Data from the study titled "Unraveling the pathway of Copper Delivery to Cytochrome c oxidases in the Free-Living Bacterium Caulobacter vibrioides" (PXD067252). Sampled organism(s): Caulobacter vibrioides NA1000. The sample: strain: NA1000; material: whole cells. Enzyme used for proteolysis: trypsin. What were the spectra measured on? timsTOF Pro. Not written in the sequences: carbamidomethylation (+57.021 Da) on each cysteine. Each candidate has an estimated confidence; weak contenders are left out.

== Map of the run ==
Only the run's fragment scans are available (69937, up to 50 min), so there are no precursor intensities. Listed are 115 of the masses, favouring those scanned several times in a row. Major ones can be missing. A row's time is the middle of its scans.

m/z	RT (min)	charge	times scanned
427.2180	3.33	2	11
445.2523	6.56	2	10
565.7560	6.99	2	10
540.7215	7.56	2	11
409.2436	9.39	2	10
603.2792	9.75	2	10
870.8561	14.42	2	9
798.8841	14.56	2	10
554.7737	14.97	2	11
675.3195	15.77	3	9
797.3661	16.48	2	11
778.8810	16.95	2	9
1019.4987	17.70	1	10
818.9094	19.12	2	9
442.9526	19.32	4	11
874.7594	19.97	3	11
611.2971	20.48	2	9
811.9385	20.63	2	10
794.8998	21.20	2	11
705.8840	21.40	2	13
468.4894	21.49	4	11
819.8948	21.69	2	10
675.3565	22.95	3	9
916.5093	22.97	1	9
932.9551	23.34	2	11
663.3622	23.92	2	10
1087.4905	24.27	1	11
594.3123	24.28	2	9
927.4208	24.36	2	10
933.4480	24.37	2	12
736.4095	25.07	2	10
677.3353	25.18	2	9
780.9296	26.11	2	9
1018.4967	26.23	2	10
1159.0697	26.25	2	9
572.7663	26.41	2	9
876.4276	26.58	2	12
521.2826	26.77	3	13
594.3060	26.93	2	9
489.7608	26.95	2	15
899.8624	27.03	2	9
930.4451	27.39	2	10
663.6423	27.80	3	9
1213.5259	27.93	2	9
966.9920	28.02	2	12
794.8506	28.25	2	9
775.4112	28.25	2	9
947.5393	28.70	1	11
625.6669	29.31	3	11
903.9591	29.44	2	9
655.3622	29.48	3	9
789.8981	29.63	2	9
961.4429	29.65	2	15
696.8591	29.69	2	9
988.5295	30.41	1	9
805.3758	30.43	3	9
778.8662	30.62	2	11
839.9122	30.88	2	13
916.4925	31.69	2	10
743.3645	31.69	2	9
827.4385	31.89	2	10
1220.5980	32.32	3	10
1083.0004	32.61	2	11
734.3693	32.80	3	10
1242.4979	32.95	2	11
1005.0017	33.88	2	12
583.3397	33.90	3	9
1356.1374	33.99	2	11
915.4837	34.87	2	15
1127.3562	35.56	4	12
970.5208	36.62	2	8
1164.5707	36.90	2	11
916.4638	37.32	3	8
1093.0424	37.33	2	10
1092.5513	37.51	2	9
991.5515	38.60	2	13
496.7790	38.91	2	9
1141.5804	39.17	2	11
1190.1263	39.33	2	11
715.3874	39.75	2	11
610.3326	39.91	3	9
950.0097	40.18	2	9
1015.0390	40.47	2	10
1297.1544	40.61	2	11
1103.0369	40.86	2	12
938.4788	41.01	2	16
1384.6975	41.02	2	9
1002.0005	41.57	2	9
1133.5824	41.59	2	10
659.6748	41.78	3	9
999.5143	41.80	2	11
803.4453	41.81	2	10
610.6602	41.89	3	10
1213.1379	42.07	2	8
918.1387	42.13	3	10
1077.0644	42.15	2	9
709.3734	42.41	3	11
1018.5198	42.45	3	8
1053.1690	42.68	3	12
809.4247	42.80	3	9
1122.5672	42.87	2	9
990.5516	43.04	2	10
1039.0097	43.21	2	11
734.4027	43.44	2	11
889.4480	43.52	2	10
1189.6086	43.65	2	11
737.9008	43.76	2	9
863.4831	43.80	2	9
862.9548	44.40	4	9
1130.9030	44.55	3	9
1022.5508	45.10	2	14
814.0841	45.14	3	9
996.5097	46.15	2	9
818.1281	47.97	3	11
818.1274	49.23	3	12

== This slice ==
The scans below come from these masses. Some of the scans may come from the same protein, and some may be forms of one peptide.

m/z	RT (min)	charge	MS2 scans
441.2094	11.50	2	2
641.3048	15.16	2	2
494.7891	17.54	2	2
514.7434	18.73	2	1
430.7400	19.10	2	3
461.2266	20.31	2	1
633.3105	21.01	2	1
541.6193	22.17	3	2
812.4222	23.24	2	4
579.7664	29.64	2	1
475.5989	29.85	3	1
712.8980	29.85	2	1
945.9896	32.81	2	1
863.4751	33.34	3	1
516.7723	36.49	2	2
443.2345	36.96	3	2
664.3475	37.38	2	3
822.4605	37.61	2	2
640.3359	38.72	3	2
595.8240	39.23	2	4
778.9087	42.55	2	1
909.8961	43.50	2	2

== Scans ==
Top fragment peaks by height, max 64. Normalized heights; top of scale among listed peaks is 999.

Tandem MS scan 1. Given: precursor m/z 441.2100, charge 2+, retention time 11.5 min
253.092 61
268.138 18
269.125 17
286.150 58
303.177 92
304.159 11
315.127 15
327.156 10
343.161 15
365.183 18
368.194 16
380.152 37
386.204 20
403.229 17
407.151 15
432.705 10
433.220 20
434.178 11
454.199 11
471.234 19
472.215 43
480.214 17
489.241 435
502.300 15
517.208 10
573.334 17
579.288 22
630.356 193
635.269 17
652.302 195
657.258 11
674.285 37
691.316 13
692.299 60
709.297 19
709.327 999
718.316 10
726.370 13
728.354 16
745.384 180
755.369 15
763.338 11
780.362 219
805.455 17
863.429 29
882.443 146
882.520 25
Candidate: TAGYGEQR (confidence 99%)
Interpreted peaks:
- 303.177: y(2)
- 489.241: y(4)
- 652.302: y(5)
- 709.327: y(6)
- 780.362: y(7)
- 286.150: y(2)-NH3
- 471.234: y(4)-H2O
- 472.215: y(4)-NH3
- 691.316: y(6)-H2O
- 692.299: y(6)-NH3
- 763.338: y(7)-NH3
- 315.127: internal GEQ

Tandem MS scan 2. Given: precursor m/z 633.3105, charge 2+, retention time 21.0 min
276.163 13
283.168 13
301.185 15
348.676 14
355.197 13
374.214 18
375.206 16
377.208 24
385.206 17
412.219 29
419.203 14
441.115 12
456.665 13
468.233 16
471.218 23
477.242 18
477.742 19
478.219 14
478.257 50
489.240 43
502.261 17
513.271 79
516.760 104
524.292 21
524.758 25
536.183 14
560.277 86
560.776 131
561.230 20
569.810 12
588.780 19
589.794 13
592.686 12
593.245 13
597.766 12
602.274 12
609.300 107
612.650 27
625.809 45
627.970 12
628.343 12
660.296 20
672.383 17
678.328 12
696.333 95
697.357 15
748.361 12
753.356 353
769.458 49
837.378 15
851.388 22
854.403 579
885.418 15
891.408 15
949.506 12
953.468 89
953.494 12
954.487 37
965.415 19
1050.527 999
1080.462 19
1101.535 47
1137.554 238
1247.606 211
Candidate: GASPVTGSMTTTR (confidence 99%)
Interpreted peaks:
- 276.163: y(2)
- 377.208: y(3)
- 478.257: y(4)
- 609.300: y(5)
- 696.333: y(6)
- 348.676: y(6)++
- 753.356: y(7)
- 854.403: y(8)
- 953.468: y(9)
- 477.242: y(9)++
- 1050.527: y(10)
- 1137.554: y(11)
- 412.219: b(5)
- 513.271: b(6)
- 678.328: y(6)-H2O
- 837.378: y(8)-NH3
- 468.233: y(9)-H2O++
- 516.760: y(10)-H2O++
- 560.277: y(11)-H2O++
- 560.776: y(11)-NH3++
- 355.197: internal ASPV
- 385.206: internal SPVT
- 477.742: y(9)++ isotope

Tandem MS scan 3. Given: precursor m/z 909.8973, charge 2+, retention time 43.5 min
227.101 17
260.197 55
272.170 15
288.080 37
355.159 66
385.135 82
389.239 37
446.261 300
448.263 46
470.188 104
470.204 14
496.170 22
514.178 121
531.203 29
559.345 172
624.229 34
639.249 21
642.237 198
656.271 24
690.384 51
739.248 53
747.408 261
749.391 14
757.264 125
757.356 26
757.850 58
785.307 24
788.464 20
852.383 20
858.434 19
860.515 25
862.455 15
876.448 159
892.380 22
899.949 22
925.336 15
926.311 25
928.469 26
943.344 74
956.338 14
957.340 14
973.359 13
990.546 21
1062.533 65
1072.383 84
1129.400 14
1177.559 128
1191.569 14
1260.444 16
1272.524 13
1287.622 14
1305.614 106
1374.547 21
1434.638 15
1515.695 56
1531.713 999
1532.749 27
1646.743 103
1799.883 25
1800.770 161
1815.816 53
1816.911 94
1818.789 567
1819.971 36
Candidate: DGDPEQDWEGMIGELK (confidence 99%)
Interpreted peaks:
- 260.197: y(2)
- 389.239: y(3)
- 446.261: y(4)
- 559.345: y(5)
- 690.384: y(6)
- 747.408: y(7)
- 876.448: y(8)
- 1062.533: y(9)
- 1177.559: y(10)
- 1305.614: y(11)
- 1531.713: y(13)
- 1646.743: y(14)
- 852.383: y(15)++
- 288.080: b(3)
- 385.135: b(4)
- 514.178: b(5)
- 642.237: b(6)
- 757.264: b(7)
- 943.344: b(8)
- 1072.383: b(9)
- 1129.400: b(10)
- 1260.444: b(11)
- 858.434: y(8)-H2O
- 757.356: y(13)-H2O++
- 757.850: y(13)-NH3++
- 496.170: b(5)-H2O
- 624.229: b(6)-H2O
- 739.248: b(7)-H2O
- 925.336: b(8)-H2O
- 926.311: b(8)-NH3
- 1818.789: precursor
- 227.101: internal PE
- 355.159: internal PEQ
- 470.188: internal DPEQ
- 656.271: internal PEQDW
- 785.307: internal PEQDWE

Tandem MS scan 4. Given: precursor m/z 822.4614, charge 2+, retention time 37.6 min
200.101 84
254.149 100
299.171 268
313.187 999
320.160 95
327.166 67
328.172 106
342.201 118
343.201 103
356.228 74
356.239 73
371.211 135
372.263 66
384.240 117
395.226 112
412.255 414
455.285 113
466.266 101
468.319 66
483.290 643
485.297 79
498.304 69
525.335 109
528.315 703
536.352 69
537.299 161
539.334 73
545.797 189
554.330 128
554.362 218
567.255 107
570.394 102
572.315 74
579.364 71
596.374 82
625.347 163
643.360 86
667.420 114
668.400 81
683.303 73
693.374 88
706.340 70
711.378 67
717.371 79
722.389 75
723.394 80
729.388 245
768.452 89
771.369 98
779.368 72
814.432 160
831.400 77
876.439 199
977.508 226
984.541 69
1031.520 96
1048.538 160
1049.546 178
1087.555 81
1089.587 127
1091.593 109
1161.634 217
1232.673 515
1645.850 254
Candidate: IAQVAIATFSNPNGLK (confidence 99%)
Interpreted peaks:
- 528.315: y(5)
- 729.388: y(7)
- 977.508: y(9)
- 1048.538: y(10)
- 1161.634: y(11)
- 1232.673: y(12)
- 313.187: b(3)
- 412.255: b(4)
- 483.290: b(5)
- 596.374: b(6)
- 667.420: b(7)
- 768.452: b(8)
- 711.378: y(7)-H2O
- 1031.520: y(10)-NH3
- 572.315: y(11)-H2O++
- 395.226: b(4)-NH3
- 466.266: b(5)-NH3
- 984.541: b(10)-H2O
- 299.171: internal AQV
- 320.160: internal ATF
- 1049.546: y(10) isotope

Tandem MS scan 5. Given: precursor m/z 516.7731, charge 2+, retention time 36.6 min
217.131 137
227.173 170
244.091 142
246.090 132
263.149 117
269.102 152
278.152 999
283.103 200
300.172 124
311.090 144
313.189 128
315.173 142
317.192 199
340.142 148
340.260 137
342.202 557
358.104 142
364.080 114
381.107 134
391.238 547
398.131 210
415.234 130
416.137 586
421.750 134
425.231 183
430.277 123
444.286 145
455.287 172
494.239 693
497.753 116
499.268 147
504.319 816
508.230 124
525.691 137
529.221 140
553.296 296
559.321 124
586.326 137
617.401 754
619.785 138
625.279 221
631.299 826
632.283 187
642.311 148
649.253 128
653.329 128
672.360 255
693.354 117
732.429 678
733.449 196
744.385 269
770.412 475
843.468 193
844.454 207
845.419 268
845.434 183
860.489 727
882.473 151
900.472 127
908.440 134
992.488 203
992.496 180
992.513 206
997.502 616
Candidate: DGQDLLIMK (confidence 99%)
Interpreted peaks:
- 278.152: y(2)
- 391.238: y(3)
- 504.319: y(4)
- 617.401: y(5)
- 732.429: y(6)
- 860.489: y(7)
- 416.137: b(4)
- 529.221: b(5)
- 642.311: b(6)
- 843.468: y(7)-NH3
- 421.750: y(7)-H2O++
- 900.472: y(8)-NH3
- 283.103: b(3)-H2O
- 398.131: b(4)-H2O
- 625.279: b(6)-NH3
- 340.260: internal LLI
- 342.202: internal DLL
- 455.287: internal DLLI

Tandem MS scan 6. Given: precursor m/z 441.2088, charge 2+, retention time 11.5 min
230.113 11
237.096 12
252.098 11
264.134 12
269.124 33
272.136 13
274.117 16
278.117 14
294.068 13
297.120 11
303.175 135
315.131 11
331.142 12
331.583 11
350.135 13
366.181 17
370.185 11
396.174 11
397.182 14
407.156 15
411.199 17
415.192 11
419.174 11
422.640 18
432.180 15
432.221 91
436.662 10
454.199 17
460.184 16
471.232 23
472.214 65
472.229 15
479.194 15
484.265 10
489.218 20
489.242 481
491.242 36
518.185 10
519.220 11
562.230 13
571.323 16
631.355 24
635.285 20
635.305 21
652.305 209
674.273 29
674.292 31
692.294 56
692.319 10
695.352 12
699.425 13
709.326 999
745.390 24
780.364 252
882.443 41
The same precursor as scan 1 and at about the same time. Shared peaks include scan 1's y(2), y(4), y(5), y(6) and y(7).
Candidate: TAGYGEQR (confidence 99%)
Interpreted peaks:
- 303.175: y(2)
- 432.221: y(3)
- 489.242: y(4)
- 652.305: y(5)
- 709.326: y(6)
- 780.364: y(7)
- 230.113: b(3)
- 415.192: y(3)-NH3
- 471.232: y(4)-H2O
- 472.214: y(4)-NH3
- 692.294: y(6)-NH3
- 297.120: internal GEQ-H2O
- 315.131: internal GEQ
- 350.135: internal YGE
- 407.156: internal GYGE

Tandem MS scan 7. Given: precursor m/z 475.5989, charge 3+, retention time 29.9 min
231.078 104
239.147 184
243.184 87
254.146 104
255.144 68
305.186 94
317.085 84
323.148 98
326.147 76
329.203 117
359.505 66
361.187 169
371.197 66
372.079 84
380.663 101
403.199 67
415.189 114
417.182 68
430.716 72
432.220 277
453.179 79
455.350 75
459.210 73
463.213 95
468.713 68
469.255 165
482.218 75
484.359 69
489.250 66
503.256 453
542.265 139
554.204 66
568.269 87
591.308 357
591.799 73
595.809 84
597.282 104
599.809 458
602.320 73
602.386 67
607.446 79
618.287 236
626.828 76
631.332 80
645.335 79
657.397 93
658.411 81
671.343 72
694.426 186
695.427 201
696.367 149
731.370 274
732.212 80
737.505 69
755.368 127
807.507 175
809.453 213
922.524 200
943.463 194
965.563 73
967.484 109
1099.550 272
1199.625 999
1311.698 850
Candidate: LIVRPDIDAAEGR (confidence 99%)
Interpreted peaks:
- 361.187: y(3)
- 432.220: y(4)
- 503.256: y(5)
- 618.287: y(6)
- 731.370: y(7)
- 943.463: y(9)
- 1099.550: y(10)
- 599.809: y(11)++
- 1311.698: y(12)
- 694.426: b(6)
- 807.507: b(7)
- 922.524: b(8)
- 415.189: y(4)-NH3
- 591.308: y(11)-NH3++

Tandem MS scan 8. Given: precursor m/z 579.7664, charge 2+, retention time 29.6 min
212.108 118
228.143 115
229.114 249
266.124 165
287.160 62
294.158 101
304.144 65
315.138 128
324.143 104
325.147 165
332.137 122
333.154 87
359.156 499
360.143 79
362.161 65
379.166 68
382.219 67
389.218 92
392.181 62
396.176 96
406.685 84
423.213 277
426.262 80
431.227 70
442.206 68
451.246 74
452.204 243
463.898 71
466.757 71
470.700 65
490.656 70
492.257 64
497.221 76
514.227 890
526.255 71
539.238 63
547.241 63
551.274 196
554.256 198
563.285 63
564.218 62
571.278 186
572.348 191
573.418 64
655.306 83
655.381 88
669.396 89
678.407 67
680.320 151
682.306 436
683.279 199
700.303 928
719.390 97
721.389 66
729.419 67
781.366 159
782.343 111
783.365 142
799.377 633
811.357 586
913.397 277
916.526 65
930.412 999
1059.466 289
Candidate: VEMVWHQET (confidence 99%)
Interpreted peaks:
- 514.227: y(4)
- 700.303: y(5)
- 799.377: y(6)
- 930.412: y(7)
- 1059.466: y(8)
- 229.114: b(2)
- 359.156: y(3)-H2O
- 360.143: y(3)-NH3
- 682.306: y(5)-H2O
- 683.279: y(5)-NH3
- 781.366: y(6)-H2O
- 782.343: y(6)-NH3
- 913.397: y(7)-NH3
- 266.124: internal HQ
- 324.143: internal WH
- 423.213: internal VWH
- 452.204: internal WHQ
- 551.274: internal VWHQ
- 554.256: internal MVWH

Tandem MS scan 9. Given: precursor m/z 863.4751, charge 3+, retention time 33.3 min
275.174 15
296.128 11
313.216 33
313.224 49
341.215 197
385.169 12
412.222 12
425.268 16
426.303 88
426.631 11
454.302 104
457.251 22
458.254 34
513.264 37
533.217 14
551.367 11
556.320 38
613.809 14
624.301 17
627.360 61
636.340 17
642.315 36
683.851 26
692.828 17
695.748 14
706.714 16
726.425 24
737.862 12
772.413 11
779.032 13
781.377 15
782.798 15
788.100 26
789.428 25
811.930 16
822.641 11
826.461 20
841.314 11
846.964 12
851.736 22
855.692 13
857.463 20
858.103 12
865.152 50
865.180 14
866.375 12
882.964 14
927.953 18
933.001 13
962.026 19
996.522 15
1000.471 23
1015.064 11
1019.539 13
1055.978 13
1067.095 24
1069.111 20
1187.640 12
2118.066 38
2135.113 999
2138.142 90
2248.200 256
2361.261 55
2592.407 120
Candidate: GGIIIPDTAKEKPQEGEVVAVGPGAR (confidence 90%)
Interpreted peaks:
- 457.251: y(5)
- 556.320: y(6)
- 627.360: y(7)
- 726.425: y(8)
- 811.930: y(16)++
- 962.026: y(19)++
- 1019.539: y(20)++
- 2135.113: y(21)
- 2248.200: y(22)
- 2361.261: y(23)
- 341.215: b(4)
- 454.302: b(5)
- 789.428: b(15)++
- 2118.066: y(21)-NH3
- 313.224: a(4)
- 857.463: precursor-H2O+++
- 385.169: internal PDTA
- 513.264: internal PDTAK

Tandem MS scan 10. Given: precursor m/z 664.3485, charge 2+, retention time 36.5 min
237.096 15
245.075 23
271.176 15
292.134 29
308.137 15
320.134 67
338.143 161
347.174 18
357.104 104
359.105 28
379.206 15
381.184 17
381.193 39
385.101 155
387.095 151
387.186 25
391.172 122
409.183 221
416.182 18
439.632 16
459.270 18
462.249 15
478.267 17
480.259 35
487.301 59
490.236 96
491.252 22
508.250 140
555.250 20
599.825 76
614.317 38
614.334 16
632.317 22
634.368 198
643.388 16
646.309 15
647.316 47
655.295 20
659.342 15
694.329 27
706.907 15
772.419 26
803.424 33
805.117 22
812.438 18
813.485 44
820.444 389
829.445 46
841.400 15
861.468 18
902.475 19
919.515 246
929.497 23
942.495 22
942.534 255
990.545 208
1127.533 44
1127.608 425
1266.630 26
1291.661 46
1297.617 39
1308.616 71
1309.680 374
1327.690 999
Candidate: EAHAVWFQALR (confidence 99%)
Interpreted peaks:
- 487.301: y(4)
- 634.368: y(5)
- 820.444: y(6)
- 919.515: y(7)
- 990.545: y(8)
- 1127.608: y(9)
- 599.825: y(10)++
- 338.143: b(3)
- 409.183: b(4)
- 508.250: b(5)
- 694.329: b(6)
- 841.400: b(7)
- 271.176: y(2)-NH3
- 803.424: y(6)-NH3
- 902.475: y(7)-NH3
- 320.134: b(3)-H2O
- 391.172: b(4)-H2O
- 490.236: b(5)-H2O
- 1327.690: precursor
- 379.206: internal AHAV

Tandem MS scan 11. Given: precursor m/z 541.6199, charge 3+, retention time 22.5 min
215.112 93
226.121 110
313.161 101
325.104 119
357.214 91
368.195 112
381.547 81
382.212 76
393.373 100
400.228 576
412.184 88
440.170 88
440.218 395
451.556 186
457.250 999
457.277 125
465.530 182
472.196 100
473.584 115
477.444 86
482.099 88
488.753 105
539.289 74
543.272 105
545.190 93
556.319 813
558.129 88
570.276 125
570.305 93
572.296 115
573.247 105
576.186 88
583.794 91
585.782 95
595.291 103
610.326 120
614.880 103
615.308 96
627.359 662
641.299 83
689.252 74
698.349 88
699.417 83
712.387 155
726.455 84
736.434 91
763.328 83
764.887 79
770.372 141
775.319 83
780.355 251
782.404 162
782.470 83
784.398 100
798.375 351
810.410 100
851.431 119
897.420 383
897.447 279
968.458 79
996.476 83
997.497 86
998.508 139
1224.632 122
Relative to scan 9, the neutral mass is about 965.57 Da lighter. The peaks in common include that scan's y(5), y(6) and y(7).
Candidate: EKPQEGEVVAVGPGAR (confidence 90%)
Interpreted peaks:
- 400.228: y(4)
- 457.250: y(5)
- 556.319: y(6)
- 627.359: y(7)
- 798.375: b(7)
- 897.420: b(8)
- 440.218: y(5)-NH3
- 539.289: y(6)-NH3
- 610.326: y(7)-NH3
- 780.355: b(7)-H2O
- 412.184: internal PQEG

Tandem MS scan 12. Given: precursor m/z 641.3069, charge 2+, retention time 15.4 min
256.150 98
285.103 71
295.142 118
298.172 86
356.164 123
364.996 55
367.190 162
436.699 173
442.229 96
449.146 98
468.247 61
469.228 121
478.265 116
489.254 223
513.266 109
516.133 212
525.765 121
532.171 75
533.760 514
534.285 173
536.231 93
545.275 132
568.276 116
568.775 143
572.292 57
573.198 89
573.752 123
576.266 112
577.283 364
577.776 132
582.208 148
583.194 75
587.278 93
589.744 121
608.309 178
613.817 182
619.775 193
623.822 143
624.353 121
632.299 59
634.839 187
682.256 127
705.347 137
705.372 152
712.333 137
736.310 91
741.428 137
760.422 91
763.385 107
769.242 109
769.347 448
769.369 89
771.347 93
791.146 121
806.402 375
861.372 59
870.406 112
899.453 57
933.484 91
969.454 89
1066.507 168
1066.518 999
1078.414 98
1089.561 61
Against scan 2, this peptide measures about 15.99 Da heavier. Recurring here: that scan's b(6) and y(4). Moved by the same mass: that scan's y(6) to 712.333, y(7) to 769.347, y(8) to 870.406, y(9) to 969.454, y(10) to 1066.518.
Candidate: GASPVTGSM(+15.99)TTTR (confidence 99%)
Interpreted peaks:
- 478.265: y(4)
- 712.333: y(6)
- 769.347: y(7)
- 870.406: y(8)
- 969.454: y(9)
- 1066.518: y(10)
- 533.760: y(10)++
- 577.283: y(11)++
- 513.266: b(6)
- 705.347: y(7)-CH4SO
- 806.402: y(8)-CH4SO
- 568.276: y(11)-H2O++
- 568.775: y(11)-NH3++
- 295.142: b(4)-H2O
- 632.299: precursor-H2O++
- 442.229: internal PVTGS

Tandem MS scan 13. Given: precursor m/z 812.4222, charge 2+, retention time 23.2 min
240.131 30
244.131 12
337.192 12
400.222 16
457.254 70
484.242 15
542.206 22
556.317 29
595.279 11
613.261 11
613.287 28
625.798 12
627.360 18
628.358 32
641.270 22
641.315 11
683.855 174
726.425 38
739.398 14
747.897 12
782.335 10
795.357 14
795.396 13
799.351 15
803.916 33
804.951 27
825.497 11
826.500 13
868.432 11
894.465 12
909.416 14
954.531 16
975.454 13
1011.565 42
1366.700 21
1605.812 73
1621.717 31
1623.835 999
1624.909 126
Against scan 11, the neutral mass is about 0.99 Da heavier. The peaks in common include scan 11's y(5), y(6) and y(7). Moved by the same mass: that scan's b(7) to 799.351.
Candidate: EKPQ(+0.98)EGEVVAVGPGAR (confidence 98%)
Interpreted peaks:
- 457.254: y(5)
- 556.317: y(6)
- 627.360: y(7)
- 726.425: y(8)
- 825.497: y(9)
- 1011.565: y(11)
- 1366.700: y(14)
- 683.855: y(14)++
- 747.897: y(15)++
- 484.242: b(4)
- 613.287: b(5)
- 799.351: b(7)
- 337.192: b(3)-H2O
- 595.279: b(5)-H2O
- 803.916: precursor-NH3++
- 1623.835: precursor

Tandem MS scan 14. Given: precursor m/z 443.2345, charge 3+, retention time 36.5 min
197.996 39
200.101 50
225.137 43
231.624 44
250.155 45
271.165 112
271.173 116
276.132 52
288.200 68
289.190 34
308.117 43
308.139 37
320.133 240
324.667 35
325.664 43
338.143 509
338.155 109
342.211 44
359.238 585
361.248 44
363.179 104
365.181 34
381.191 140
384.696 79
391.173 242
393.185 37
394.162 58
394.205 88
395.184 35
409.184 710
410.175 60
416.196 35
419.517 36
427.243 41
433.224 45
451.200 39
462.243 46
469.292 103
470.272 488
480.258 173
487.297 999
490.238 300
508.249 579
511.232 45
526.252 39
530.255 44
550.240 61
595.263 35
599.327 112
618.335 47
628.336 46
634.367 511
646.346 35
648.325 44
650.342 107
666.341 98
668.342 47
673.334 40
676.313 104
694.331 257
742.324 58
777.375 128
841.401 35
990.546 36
The same neutral mass as scan 10, in a different charge state and at about the same time. Recurring here: that scan's b(3), b(4), b(5), b(6), b(7), y(4), y(5) and y(8).
Candidate: EAHAVWFQALR (confidence 99%)
Interpreted peaks:
- 288.200: y(2)
- 359.238: y(3)
- 487.297: y(4)
- 634.367: y(5)
- 990.546: y(8)
- 338.143: b(3)
- 409.184: b(4)
- 508.249: b(5)
- 694.331: b(6)
- 841.401: b(7)
- 271.173: y(2)-NH3
- 342.211: y(3)-NH3
- 470.272: y(4)-NH3
- 320.133: b(3)-H2O
- 391.173: b(4)-H2O
- 490.238: b(5)-H2O
- 676.313: b(6)-H2O
- 480.258: a(5)
- 200.101: internal QA
- 276.132: internal FQ
- 433.224: internal VWF

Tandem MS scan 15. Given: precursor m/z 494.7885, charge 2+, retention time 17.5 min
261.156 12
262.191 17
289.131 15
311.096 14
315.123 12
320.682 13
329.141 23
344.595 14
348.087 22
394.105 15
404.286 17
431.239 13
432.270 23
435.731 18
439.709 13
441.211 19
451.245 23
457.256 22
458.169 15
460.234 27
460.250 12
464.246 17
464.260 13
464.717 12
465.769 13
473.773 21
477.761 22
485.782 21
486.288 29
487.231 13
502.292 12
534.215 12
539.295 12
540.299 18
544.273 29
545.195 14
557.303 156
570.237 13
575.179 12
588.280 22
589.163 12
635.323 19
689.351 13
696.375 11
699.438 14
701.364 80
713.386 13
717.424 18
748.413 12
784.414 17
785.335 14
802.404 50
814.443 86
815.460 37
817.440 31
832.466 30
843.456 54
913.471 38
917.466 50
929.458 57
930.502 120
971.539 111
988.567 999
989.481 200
Candidate: KFRPLGDR (confidence 90%)
Interpreted peaks:
- 460.250: y(4)
- 557.303: y(5)
- 432.270: b(3)
- 699.438: b(6)
- 814.443: b(7)
- 539.295: y(5)-H2O
- 696.375: y(6)-NH3
- 843.456: y(7)-NH3
- 485.782: precursor-H2O++
- 988.567: precursor

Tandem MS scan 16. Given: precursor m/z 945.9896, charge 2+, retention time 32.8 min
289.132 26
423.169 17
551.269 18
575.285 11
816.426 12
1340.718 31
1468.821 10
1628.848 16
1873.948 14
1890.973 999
Candidate: YVCKPVELDIVNGQTR (confidence 90%)
Interpreted peaks:
- 575.285: y(5)
- 1340.718: y(12)
- 1468.821: y(13)
- 1628.848: y(14)
- 423.169: b(3)
- 551.269: b(4)
- 1890.973: precursor

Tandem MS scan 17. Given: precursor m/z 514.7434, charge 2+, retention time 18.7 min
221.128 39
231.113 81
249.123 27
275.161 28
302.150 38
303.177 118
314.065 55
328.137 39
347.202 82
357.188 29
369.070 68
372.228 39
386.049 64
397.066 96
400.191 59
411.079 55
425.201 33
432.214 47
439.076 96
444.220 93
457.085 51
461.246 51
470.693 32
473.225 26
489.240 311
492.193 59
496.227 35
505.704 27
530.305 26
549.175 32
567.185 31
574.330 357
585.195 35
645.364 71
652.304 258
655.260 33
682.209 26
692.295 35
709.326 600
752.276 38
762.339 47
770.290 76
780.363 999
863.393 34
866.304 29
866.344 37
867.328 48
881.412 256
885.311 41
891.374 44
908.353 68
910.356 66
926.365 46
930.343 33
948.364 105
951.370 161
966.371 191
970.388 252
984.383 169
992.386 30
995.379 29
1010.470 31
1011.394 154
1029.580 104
Relative to scan 1, the neutral mass is about 147.07 Da heavier. Recurring here: scan 1's y(2), y(4), y(5), y(6) and y(7).
Candidate: FTAGYGEQR (confidence 99%)
Interpreted peaks:
- 303.177: y(2)
- 489.240: y(4)
- 652.304: y(5)
- 709.326: y(6)
- 780.363: y(7)
- 881.412: y(8)
- 249.123: b(2)
- 692.295: y(6)-NH3
- 863.393: y(8)-H2O
- 231.113: b(2)-H2O
- 302.150: b(3)-H2O
- 221.128: a(2)

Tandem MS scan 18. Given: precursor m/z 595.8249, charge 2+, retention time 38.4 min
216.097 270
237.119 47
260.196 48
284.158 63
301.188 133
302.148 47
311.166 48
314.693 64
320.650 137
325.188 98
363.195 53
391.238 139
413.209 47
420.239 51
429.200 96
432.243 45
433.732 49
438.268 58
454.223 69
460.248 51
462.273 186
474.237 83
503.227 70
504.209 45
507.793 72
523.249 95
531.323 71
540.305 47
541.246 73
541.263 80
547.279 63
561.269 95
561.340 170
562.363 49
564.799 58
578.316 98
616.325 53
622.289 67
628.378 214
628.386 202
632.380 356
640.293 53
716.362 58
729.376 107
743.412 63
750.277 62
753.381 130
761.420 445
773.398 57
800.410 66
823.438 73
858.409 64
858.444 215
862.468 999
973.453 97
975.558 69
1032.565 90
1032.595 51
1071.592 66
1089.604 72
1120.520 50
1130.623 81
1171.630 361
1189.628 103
Candidate: TGGLTEAVAMLK (confidence 99%)
Interpreted peaks:
- 260.196: y(2)
- 391.238: y(3)
- 462.273: y(4)
- 561.340: y(5)
- 632.380: y(6)
- 761.420: y(7)
- 862.468: y(8)
- 975.558: y(9)
- 1032.565: y(10)
- 1089.604: y(11)
- 216.097: b(3)
- 729.376: b(8)
- 800.410: b(9)
- 743.412: y(7)-H2O
- 507.793: y(10)-H2O++
- 1071.592: y(11)-H2O
- 311.166: b(4)-H2O
- 541.263: b(6)-H2O
Likely interfering peptide: HPGHPNLLETYFDDDPKVER (4+), giving b(4) 429.200, y(4) 531.323, y(5) 628.378, b(6) 640.293, b(7) 753.381, y(8) 973.453, y(9) 1120.520

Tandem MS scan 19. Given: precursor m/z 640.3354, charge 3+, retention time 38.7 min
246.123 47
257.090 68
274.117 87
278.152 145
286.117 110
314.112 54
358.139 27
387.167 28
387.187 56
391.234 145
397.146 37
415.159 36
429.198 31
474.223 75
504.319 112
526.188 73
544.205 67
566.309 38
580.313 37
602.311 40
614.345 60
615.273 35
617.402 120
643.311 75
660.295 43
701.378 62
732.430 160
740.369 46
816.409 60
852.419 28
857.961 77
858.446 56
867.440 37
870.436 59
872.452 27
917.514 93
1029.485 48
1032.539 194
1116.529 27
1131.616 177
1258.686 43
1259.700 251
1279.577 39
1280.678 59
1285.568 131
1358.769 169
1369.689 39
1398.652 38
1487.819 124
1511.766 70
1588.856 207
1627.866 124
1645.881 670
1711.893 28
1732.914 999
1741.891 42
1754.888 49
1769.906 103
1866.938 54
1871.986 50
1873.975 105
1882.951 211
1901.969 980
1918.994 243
Against scan 5, this peptide measures about 886.45 Da heavier. Recurring here: that scan's y(2), y(3), y(4), y(5) and y(6).
Candidate: WSGTEVKVDGQDLLIMK (confidence 99%)
Interpreted peaks:
- 278.152: y(2)
- 391.234: y(3)
- 504.319: y(4)
- 617.402: y(5)
- 732.430: y(6)
- 917.514: y(8)
- 1032.539: y(9)
- 1131.616: y(10)
- 566.309: y(10)++
- 1259.700: y(11)
- 1358.769: y(12)
- 1487.819: y(13)
- 1588.856: y(14)
- 1645.881: y(15)
- 1732.914: y(16)
- 274.117: b(2)
- 660.295: b(6)
- 1627.866: y(15)-H2O
- 857.961: y(16)-H2O++
- 858.446: y(16)-NH3++
- 870.436: b(8)-NH3
- 1285.568: b(12)-NH3
- 1398.652: b(13)-NH3
- 1754.888: b(16)-H2O
- 246.123: a(2)
- 1918.994: precursor
- 387.187: internal GTEV

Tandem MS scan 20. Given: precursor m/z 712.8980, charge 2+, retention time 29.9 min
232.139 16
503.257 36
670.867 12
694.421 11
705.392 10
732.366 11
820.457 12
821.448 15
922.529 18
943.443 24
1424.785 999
The same neutral mass as scan 7, in a different charge state and at about the same time. Shared peaks include scan 7's b(6), b(8), y(5) and y(9).
Candidate: LIVRPDIDAAEGR (confidence 90%)
Interpreted peaks:
- 232.139: y(2)
- 503.257: y(5)
- 943.443: y(9)
- 694.421: b(6)
- 922.529: b(8)
- 1424.785: precursor

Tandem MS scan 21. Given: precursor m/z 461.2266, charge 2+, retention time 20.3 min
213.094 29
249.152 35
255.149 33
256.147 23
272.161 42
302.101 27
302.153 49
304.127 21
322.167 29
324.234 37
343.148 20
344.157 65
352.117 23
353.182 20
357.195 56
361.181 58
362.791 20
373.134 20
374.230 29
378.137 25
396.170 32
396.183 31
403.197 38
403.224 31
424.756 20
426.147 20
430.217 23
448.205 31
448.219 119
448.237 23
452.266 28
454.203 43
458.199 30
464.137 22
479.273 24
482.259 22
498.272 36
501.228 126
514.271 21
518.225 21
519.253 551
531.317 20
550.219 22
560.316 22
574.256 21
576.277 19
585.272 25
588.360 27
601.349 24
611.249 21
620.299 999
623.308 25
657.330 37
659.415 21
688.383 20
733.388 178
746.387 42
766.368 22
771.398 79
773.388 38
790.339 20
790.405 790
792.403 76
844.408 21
Candidate: MGLTASADR (confidence 99%)
Interpreted peaks:
- 361.181: y(3)
- 448.219: y(4)
- 519.253: y(5)
- 620.299: y(6)
- 733.388: y(7)
- 790.405: y(8)
- 302.153: b(3)
- 403.197: b(4)
- 344.157: y(3)-NH3
- 773.388: y(8)-NH3
- 272.161: internal GLT

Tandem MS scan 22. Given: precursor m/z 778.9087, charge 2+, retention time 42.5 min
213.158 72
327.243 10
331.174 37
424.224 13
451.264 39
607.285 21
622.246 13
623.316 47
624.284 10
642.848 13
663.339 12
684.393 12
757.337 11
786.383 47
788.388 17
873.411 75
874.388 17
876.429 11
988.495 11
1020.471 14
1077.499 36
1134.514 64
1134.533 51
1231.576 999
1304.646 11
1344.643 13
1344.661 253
Candidate: IVLPGGFSYGDYLR (confidence 99%)
Interpreted peaks:
- 451.264: y(3)
- 623.316: y(5)
- 786.383: y(6)
- 873.411: y(7)
- 1020.471: y(8)
- 1077.499: y(9)
- 1134.514: y(10)
- 1231.576: y(11)
- 1344.661: y(12)
- 213.158: b(2)
- 607.285: y(11)-H2O++

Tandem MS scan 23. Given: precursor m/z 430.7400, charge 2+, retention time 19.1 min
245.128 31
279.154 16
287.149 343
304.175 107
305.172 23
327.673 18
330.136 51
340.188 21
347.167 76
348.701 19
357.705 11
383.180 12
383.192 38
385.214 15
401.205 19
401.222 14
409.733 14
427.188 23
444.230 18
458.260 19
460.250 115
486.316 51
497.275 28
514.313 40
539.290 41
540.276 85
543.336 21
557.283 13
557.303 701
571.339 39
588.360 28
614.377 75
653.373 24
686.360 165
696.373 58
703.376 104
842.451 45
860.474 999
Against scan 15, this peptide measures about 128.10 Da lighter. The peaks in common include scan 15's y(4) and y(5). Moved by the same mass: scan 15's b(3) to 304.175 (b(2) here), b(6) to 571.339 (b(5) here), b(7) to 686.360 (b(6) here).
Candidate: FRPLGDR (confidence 99%)
Interpreted peaks:
- 347.167: y(3)
- 460.250: y(4)
- 557.303: y(5)
- 279.154: y(5)++
- 304.175: b(2)
- 514.313: b(4)
- 571.339: b(5)
- 686.360: b(6)
- 330.136: y(3)-NH3
- 539.290: y(5)-H2O
- 540.276: y(5)-NH3
- 696.373: y(6)-NH3
- 287.149: b(2)-NH3
- 486.316: a(4)
- 543.336: a(5)
- 860.474: precursor
- 383.192: internal PLGD

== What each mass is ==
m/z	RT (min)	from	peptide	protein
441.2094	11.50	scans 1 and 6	TAGYGEQR	purQ
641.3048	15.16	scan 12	GASPVTGSM(+15.99)TTTR	flgE
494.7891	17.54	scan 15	KFRPLGDR	groES
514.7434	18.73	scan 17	FTAGYGEQR	purQ
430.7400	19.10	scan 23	FRPLGDR	groES
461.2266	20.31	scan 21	MGLTASADR	Enoyl-CoA hydratase/isomerase (A0A0H3CBM9)
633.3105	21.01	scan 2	GASPVTGSMTTTR	flgE
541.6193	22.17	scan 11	EKPQEGEVVAVGPGAR	groES
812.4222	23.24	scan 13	EKPQ(+0.98)EGEVVAVGPGAR	groES
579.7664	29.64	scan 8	VEMVWHQET	purQ
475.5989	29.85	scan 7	LIVRPDIDAAEGR	GNAT family N-acetyltransferase (A0A0H3C9C0)
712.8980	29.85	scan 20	LIVRPDIDAAEGR	GNAT family N-acetyltransferase (A0A0H3C9C0)
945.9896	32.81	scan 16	YVCKPVELDIVNGQTR	purQ
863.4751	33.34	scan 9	GGIIIPDTAKEKPQEGEVVAVGPGAR	groES
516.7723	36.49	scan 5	DGQDLLIMK	groES
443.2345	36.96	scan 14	EAHAVWFQALR	Acetyltransferase (A0A0H3C9M8)
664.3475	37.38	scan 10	EAHAVWFQALR	Acetyltransferase (A0A0H3C9M8)
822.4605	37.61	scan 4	IAQVAIATFSNPNGLK	flgE
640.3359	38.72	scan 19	WSGTEVKVDGQDLLIMK	groES
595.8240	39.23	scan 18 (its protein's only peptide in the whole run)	TGGLTEAVAMLK	Dipeptide epimerase (A0A0H3CB18) (rests on one peptide)
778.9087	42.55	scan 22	IVLPGGFSYGDYLR	purQ
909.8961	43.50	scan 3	DGDPEQDWEGMIGELK	Non-specific DNA-binding protein Dps/iron-binding ferritin-like antioxidant protein/ferroxidase (A0A0H3CBW7)

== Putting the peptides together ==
- Scans 1, 6, 8, 16, 17 and 22: 5 peptides of Phosphoribosylformylglycinamidine synthase subunit PurQ (purQ, Q9A5F3). These scans cover residues 29-37, 46-59 and 111-135 of its 220 residues.
- Scans 2, 4 and 12: 2 peptides of Flagellar hook protein FlgE (flgE, P35806). These scans cover residues 265-277 and 499-514 of its 591 residues.
- Scans 5, 9, 11, 13, 15, 19 and 23: 6 peptides of Co-chaperonin GroES (groES, B8H164). These scans cover residues 2-9, 23-48 and 70-86 of its 96 residues.